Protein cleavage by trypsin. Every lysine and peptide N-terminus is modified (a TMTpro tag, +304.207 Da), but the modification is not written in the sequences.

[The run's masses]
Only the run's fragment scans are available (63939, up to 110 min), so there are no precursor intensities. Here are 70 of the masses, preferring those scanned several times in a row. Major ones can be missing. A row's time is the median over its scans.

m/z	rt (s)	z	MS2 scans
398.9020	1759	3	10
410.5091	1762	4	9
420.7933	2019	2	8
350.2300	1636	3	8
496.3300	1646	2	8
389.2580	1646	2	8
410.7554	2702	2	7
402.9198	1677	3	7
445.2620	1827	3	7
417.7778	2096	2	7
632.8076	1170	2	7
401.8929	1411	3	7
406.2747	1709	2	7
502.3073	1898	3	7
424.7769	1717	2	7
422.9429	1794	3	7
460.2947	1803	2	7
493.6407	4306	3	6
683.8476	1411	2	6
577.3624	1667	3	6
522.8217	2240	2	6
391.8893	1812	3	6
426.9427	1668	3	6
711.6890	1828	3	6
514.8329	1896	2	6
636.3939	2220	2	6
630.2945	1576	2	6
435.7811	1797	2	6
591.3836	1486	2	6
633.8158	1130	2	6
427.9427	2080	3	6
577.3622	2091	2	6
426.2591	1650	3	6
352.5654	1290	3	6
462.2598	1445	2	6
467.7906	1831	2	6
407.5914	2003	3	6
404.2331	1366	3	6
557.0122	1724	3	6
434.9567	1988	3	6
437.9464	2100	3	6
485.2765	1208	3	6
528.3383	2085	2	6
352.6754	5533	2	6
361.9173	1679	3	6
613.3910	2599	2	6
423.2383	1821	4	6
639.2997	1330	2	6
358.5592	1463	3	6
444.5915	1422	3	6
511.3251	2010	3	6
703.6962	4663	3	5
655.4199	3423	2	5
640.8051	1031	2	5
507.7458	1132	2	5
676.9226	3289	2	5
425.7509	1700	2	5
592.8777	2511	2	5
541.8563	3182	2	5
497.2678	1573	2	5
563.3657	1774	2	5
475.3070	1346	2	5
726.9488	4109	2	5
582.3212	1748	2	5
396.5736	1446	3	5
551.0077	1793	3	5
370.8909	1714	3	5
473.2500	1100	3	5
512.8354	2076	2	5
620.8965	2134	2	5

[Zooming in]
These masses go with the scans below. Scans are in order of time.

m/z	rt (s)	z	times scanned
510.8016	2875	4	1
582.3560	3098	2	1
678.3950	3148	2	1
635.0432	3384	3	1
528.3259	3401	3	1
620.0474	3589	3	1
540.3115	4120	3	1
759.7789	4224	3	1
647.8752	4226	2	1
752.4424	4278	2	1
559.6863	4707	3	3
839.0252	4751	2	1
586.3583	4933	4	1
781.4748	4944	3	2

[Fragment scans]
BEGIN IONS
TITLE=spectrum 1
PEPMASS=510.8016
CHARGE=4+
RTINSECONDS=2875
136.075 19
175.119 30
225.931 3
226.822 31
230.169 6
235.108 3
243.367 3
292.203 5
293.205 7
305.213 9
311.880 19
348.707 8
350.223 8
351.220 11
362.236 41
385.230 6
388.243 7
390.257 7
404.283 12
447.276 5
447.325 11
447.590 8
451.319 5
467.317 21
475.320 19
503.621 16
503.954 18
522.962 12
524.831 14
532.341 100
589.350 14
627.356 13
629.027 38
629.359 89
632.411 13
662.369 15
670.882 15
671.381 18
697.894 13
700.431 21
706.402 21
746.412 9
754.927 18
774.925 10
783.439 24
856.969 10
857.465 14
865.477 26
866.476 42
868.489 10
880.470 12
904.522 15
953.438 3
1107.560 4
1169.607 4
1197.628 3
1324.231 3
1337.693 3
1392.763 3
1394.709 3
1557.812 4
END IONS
Fragment annotation: 532.341 -> b3+ | 362.236 -> b1+ | 175.119 -> y1+ | 783.439 -> y11++ | 700.431 -> b5+ | 467.317 -> y5++ | 706.402 -> y9++ | 136.075 -> Imm-Y | 475.320 -> b2+ | 311.880 -> y5+++ | 754.927 -> y10++ | 503.954 -> y10+++ isotope | 671.381 -> y8++ isotope | 503.621 -> y10+++ | 670.882 -> y8++ | 662.369 -> y8-NH3++ | 524.831 -> y6++ | 589.350 -> y7++ | 697.894 -> y9-NH3++ | 447.325 -> a2+ | 774.925 -> y11-NH3++ | 305.213 -> intact tag | 746.412 -> y10-NH3++ | 350.223 -> y6+++ | 447.590 -> y8+++ | 385.230 -> y3-NH3+ | 1107.560 -> b8+ | 235.108 -> internal AY
Putative peptide: GIGPAYEDKVARR
Assignment confidence: almost certain, 99%

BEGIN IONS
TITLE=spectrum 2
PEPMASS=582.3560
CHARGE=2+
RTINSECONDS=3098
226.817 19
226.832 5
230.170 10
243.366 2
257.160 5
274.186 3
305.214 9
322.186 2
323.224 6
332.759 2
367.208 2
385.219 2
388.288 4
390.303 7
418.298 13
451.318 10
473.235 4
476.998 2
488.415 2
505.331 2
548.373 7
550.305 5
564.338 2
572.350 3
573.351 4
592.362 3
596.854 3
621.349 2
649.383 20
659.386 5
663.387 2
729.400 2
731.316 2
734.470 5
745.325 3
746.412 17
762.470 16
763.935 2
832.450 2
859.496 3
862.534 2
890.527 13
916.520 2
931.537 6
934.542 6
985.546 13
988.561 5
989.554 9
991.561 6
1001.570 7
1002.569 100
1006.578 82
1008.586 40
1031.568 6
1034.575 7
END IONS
Fragment annotation: 649.383 -> b4+ | 746.412 -> y7+ | 762.470 -> b5+ | 418.298 -> b1+ | 890.527 -> b6+ | 305.214 -> intact tag | 390.303 -> a1+ | 734.470 -> a5+ | 659.386 -> y6+ | 257.160 -> y2-NH3+ | 573.351 -> precursor-H2O++ | 572.350 -> y5+ | 592.362 -> b3+ | 274.186 -> y2+ | 505.331 -> b2+ | 385.219 -> y3-NH3+ | 862.534 -> a6+
Putative peptide: ISSGLQVR
Assignment confidence: almost certain, 99%

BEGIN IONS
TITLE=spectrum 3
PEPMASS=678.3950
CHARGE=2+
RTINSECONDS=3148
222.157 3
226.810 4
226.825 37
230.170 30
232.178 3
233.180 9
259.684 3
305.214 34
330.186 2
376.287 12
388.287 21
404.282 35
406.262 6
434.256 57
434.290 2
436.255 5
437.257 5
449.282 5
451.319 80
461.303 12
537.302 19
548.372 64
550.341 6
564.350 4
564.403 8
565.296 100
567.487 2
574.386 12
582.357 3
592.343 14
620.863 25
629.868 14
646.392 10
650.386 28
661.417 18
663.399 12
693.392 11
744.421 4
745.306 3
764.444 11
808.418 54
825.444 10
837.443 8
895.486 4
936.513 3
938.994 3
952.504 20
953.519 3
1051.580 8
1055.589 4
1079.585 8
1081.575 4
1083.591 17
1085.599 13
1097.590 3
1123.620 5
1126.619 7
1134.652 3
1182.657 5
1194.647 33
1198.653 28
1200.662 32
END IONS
Fragment annotation: 548.372 -> y2+ | 808.418 -> b5+ | 404.282 -> b1+ | 305.214 -> intact tag | 620.863 -> b6++ | 952.504 -> y6+ | 592.343 -> b3+ | 663.399 -> y3+ | 461.303 -> b2+ | 376.287 -> a1+ | 693.392 -> b4+ | 764.444 -> y4+ | 564.350 -> a3+ | 895.486 -> y5+
Putative peptide: VGMTDKP
Assignment confidence: almost certain, 99%

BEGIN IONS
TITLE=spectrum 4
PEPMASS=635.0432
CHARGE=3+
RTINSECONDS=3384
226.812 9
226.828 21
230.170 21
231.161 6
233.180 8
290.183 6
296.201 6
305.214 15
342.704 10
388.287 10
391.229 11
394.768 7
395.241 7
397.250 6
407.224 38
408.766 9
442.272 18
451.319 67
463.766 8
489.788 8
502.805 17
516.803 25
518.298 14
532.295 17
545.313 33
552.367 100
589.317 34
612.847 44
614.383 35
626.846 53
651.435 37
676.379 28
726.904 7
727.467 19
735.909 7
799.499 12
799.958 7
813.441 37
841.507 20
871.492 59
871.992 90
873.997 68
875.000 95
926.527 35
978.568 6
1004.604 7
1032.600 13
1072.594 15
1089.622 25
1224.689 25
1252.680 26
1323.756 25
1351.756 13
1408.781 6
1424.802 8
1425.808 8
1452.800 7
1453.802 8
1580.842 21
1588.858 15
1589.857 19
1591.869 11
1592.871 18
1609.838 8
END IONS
Fragment annotation: 552.367 -> y2+ | 451.319 -> y1+ | 626.846 -> b8++ | 651.435 -> y3+ | 545.313 -> b7++ | 676.379 -> b9++ | 1252.680 -> b8+ | 516.803 -> b6++ | 1224.689 -> a8+ | 1323.756 -> a9+ | 1089.622 -> b7+ | 305.214 -> intact tag | 1072.594 -> b7-NH3+ | 1351.756 -> b9+ | 1032.600 -> b6+ | 799.499 -> b4-NH3+ | 408.766 -> b4++ | 1453.802 -> b10+ isotope | 1425.808 -> y10-H2O+ isotope | 1424.802 -> y10-H2O+ | 726.904 -> b10++ | 1004.604 -> a6+ | 1452.800 -> b10+ | 231.161 -> b1++
Putative peptide: RILESEGYVTK
Assignment confidence: almost certain, 99%

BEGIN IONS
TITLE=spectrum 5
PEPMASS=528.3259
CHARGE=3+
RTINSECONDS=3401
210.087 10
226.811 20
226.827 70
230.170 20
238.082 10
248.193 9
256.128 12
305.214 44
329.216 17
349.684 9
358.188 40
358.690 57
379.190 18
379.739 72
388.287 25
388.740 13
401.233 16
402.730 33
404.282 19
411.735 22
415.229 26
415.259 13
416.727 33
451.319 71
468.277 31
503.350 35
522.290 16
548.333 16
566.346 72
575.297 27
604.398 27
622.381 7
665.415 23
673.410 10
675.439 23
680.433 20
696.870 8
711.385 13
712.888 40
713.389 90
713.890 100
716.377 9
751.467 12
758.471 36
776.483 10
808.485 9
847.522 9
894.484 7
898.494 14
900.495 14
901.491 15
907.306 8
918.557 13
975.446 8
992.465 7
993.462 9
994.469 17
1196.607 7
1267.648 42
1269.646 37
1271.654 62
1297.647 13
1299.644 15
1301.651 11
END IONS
Fragment annotation: 566.346 -> y2+ | 451.319 -> y1+ | 305.214 -> intact tag | 758.471 -> b5-H2O+ | 503.350 -> b2+ | 604.398 -> b3+ | 675.439 -> b4+ | 665.415 -> y3+ | 404.282 -> b1+ | 548.333 -> y2-H2O+ | 918.557 -> b7+ | 776.483 -> b5+ | 847.522 -> b6+
Putative peptide: VVTATAAVDK
Assignment confidence: almost certain, 99%

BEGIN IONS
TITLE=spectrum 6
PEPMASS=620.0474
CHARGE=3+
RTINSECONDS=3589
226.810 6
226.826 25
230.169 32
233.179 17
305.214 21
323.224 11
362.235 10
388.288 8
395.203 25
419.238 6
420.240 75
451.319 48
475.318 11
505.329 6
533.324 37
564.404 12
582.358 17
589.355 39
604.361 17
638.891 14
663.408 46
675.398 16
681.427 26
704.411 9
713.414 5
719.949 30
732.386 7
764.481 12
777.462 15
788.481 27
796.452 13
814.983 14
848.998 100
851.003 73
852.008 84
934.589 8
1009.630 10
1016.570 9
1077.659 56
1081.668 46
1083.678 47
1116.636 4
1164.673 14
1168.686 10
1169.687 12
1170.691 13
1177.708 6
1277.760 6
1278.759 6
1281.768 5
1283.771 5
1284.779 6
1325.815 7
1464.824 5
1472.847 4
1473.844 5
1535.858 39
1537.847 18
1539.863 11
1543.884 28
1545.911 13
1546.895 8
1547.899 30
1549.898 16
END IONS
Fragment annotation: 420.240 -> b1+ | 451.319 -> y1+ | 663.408 -> y6++ | 589.355 -> b5++ | 533.324 -> b2+ | 719.949 -> y7++ | 681.427 -> y3+ | 305.214 -> intact tag | 582.358 -> y2+ | 638.891 -> b6++ | 796.452 -> y4+ | 704.411 -> b7++ | 1325.815 -> y6+ | 505.329 -> a2+ | 1177.708 -> b5+
Putative peptide: DIPKDVMK
Assignment confidence: almost certain, 99%

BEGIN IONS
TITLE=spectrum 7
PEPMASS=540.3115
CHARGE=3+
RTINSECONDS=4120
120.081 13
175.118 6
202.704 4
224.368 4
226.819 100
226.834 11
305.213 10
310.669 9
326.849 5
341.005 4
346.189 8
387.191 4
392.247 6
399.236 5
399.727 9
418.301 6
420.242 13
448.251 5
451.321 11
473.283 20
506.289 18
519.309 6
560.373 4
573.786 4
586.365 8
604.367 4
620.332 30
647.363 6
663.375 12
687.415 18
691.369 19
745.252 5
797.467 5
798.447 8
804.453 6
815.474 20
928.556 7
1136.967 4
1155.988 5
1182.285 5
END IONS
Fragment annotation: 620.332 -> b3+ | 473.283 -> y4+ | 815.474 -> y7+ | 691.369 -> b4+ | 687.415 -> y6+ | 506.289 -> b2+ | 663.375 -> a4+ | 305.213 -> intact tag | 399.727 -> y7-NH3++ | 586.365 -> y5+ | 798.447 -> y7-NH3+ | 928.556 -> y8+ | 804.453 -> b5+ | 392.247 -> b1+ | 175.118 -> y1+ | 797.467 -> y7-H2O+ | 399.236 -> y7-H2O++
Putative peptide: SNNALQTIINAR
Assignment confidence: almost certain, 99%

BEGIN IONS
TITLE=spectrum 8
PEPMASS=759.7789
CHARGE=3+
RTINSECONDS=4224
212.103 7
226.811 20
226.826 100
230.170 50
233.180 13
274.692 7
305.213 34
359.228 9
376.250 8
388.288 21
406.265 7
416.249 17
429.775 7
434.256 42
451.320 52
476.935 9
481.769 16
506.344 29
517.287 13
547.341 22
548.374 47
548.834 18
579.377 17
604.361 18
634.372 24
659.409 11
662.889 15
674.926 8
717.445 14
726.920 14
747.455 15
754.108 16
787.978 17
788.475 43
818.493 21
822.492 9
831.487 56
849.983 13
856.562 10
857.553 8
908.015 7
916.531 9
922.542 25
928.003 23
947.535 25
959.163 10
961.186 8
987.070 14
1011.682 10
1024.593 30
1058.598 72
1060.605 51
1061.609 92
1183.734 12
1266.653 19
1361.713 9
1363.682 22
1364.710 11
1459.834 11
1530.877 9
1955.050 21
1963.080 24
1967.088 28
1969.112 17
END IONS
Fragment annotation: 451.320 -> y1+ | 434.256 -> b1+ | 305.213 -> intact tag | 506.344 -> y3++ | 947.535 -> b6+ | 922.542 -> y11++ | 634.372 -> b3+ | 547.341 -> b2+ | 818.493 -> b5+ | 1266.653 -> b9+ | 579.377 -> y2+ | 754.108 -> precursor-NH3+++ | 747.455 -> b4+ | 849.983 -> b10++ | 1183.734 -> y5+ | 1459.834 -> y7+ | 1011.682 -> y3+ | 822.492 -> y9++ | 1530.877 -> y8+ | 406.265 -> a1+
Putative peptide: EISLAEFGDKQK
Assignment confidence: almost certain, 99%

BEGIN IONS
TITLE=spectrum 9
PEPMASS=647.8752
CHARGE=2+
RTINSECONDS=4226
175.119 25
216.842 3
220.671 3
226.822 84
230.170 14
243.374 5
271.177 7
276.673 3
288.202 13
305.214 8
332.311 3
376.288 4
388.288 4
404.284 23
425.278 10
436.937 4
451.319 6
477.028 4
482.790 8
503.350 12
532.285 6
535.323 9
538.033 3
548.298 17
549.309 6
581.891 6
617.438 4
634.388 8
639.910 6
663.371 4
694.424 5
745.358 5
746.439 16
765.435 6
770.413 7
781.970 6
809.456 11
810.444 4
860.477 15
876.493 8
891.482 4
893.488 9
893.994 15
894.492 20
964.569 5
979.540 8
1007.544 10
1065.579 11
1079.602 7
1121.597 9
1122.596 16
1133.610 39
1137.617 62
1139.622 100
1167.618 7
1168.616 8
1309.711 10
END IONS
Fragment annotation: 175.119 -> y1+ | 548.298 -> b2+ | 746.439 -> b4+ | 860.477 -> b5+ | 288.202 -> y2+ | 1007.544 -> b6+ | 305.214 -> intact tag | 876.493 -> y7+ | 271.177 -> y2-NH3+ | 549.309 -> y4+ | 532.285 -> y4-NH3+
Putative peptide: NEVVNFLR
Assignment confidence: highly likely, 85%

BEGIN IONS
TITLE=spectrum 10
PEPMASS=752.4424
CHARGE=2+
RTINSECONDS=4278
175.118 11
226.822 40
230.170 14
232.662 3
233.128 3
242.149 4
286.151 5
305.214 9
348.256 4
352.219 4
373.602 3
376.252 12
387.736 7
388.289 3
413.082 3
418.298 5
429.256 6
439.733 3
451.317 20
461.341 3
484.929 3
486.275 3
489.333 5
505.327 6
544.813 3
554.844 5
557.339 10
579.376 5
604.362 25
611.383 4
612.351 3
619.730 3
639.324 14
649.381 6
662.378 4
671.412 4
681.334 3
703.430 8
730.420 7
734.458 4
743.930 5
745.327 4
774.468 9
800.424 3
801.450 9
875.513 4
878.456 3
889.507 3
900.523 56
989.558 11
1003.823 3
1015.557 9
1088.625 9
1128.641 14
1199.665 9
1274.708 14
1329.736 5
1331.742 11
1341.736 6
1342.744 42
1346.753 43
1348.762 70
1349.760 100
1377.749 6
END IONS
Fragment annotation: 900.523 -> y8+ | 604.362 -> b3+ | 1128.641 -> y10+ | 376.252 -> b1+ | 989.558 -> b7+ | 175.118 -> y1+ | 801.450 -> y7+ | 1088.625 -> b8+ | 1015.557 -> y9+ | 305.214 -> intact tag | 774.468 -> b5+ | 703.430 -> b4+ | 730.420 -> y6+ | 489.333 -> b2+ | 743.930 -> precursor-NH3++ | 286.151 -> y2-NH3+ | 348.256 -> a1+ | 875.513 -> b6+ | 461.341 -> a2+ | 612.351 -> y5-NH3+
Putative peptide: ALDVATNVLQR
Assignment confidence: almost certain, 99%

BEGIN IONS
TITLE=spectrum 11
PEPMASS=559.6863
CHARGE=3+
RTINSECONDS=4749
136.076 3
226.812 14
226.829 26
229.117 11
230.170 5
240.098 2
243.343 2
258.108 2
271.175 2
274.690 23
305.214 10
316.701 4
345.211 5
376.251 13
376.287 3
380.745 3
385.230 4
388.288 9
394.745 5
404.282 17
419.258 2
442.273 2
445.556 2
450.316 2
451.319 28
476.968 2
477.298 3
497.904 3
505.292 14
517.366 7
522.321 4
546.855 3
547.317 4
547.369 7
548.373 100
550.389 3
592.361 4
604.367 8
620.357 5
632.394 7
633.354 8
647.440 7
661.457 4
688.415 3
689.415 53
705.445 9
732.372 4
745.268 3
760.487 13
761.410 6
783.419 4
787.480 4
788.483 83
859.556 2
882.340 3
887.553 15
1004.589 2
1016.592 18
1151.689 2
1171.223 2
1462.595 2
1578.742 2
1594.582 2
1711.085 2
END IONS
Fragment annotation: 548.373 -> y2+ | 451.319 -> y1+ | 274.690 -> y2++ | 1016.592 -> b6+ | 404.282 -> b1+ | 887.553 -> b5+ | 305.214 -> intact tag | 661.457 -> y3+ | 376.287 -> a1+ | 859.556 -> a5+
Putative peptide: VELQIELPK
Assignment confidence: highly likely, 90%

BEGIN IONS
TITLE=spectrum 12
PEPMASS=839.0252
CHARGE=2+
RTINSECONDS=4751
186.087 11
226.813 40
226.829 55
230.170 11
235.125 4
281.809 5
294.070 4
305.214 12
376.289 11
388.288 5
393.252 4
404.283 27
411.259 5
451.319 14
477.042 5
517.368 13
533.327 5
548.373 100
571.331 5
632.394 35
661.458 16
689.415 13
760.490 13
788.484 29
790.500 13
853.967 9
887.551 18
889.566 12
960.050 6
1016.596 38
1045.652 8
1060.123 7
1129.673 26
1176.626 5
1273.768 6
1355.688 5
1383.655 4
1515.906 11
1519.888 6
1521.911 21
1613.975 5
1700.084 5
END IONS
Same neutral mass as scan 11, at another charge and at about the same time. Shared peaks include that scan's b1+, b5+, b6+, y1+, y2+ and y3+.
Fragment annotation: 548.373 -> y2+ | 1016.596 -> b6+ | 404.283 -> b1+ | 1129.673 -> b7+ | 887.551 -> b5+ | 661.458 -> y3+ | 451.319 -> y1+ | 790.500 -> y4+ | 305.214 -> intact tag | 376.289 -> a1+ | 1273.768 -> y8+ | 533.327 -> b2+
Putative peptide: VELQIELPK
Assignment confidence: almost certain, 99%

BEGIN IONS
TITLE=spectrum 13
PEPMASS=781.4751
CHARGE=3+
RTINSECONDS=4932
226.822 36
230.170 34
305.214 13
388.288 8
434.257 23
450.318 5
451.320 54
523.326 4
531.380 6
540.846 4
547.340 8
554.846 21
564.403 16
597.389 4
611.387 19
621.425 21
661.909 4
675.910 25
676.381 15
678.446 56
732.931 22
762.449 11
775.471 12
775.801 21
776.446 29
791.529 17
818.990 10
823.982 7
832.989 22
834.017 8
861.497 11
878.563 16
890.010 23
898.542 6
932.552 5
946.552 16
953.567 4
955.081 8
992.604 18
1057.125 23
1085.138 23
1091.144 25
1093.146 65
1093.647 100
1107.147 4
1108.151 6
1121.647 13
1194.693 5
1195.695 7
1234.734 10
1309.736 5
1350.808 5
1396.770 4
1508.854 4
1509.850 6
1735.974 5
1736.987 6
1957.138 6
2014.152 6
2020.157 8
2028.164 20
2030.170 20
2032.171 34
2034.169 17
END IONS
Fragment annotation: 678.446 -> y4+ | 451.320 -> y1+ | 776.446 -> b8++ | 675.910 -> b6++ | 434.257 -> b1+ | 890.010 -> b11++ | 732.931 -> b7++ | 832.989 -> b9++ | 621.425 -> y3+ | 775.801 -> precursor-NH3+++ | 554.846 -> b4++ | 611.387 -> b5++ | 992.604 -> y7+ | 791.529 -> y5+ | 564.403 -> y2+ | 878.563 -> y6+ | 946.552 -> b12++ | 676.381 -> b3+ | 305.214 -> intact tag | 1121.647 -> y8+ | 775.471 -> precursor-H2O+++ | 861.497 -> b10++ | 1234.734 -> y9+ | 955.081 -> y12++ | 547.340 -> b2+ | 834.017 -> y10++ | 823.982 -> b9-H2O++ | 898.542 -> y11++ | 1350.808 -> b6+
Putative peptide: ELEKLENSLGGIK
Assignment confidence: almost certain, 99%

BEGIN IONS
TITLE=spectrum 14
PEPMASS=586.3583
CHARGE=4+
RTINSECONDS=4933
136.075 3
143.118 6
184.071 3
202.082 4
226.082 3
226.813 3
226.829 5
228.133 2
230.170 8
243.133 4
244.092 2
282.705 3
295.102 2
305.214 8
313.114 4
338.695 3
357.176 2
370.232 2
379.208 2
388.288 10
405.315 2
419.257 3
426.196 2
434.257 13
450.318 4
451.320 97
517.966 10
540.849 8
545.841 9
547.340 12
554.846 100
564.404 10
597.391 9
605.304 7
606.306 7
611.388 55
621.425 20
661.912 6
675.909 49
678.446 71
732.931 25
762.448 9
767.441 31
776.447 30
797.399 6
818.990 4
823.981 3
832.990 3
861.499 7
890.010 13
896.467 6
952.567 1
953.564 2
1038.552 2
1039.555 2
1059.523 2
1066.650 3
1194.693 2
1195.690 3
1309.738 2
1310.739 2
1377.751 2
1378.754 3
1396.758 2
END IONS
Same neutral mass as scan 13, at another charge and at about the same time. Recurring here: scan 13's b8++, b9++, b10++, b11++, y1+, y2+, y3+ and y4+.
Fragment annotation: 554.846 -> b4++ | 451.320 -> y1+ | 678.446 -> y4+ | 611.388 -> b5++ | 675.909 -> b6++ | 767.441 -> b8-H2O++ | 776.447 -> b8++ | 732.931 -> b7++ | 621.425 -> y3+ | 434.257 -> b1+ | 890.010 -> b11++ | 547.340 -> b2+ | 564.404 -> y2+ | 545.841 -> b4-H2O++ | 305.214 -> intact tag | 861.499 -> b10++ | 202.082 -> internal NS | 243.133 -> internal LE | 832.990 -> b9++ | 282.705 -> y2++ | 226.082 -> internal EN-H2O | 184.071 -> internal NS-H2O | 823.981 -> b9-H2O++ | 357.176 -> internal LEN | 244.092 -> internal EN | 228.133 -> internal LGG
Putative peptide: ELEKLENSLGGIK
Assignment confidence: almost certain, 99%

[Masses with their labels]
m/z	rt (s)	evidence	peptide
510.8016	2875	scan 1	GIGPAYEDKVARR
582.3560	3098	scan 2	ISSGLQVR
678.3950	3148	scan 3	VGMTDKP
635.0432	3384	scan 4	RILESEGYVTK
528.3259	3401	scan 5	VVTATAAVDK
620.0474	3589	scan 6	DIPKDVMK
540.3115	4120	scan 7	SNNALQTIINAR
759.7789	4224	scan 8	EISLAEFGDKQK
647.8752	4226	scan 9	NEVVNFLR
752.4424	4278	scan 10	ALDVATNVLQR
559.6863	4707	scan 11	VELQIELPK
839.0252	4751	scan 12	VELQIELPK
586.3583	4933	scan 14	ELEKLENSLGGIK
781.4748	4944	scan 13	ELEKLENSLGGIK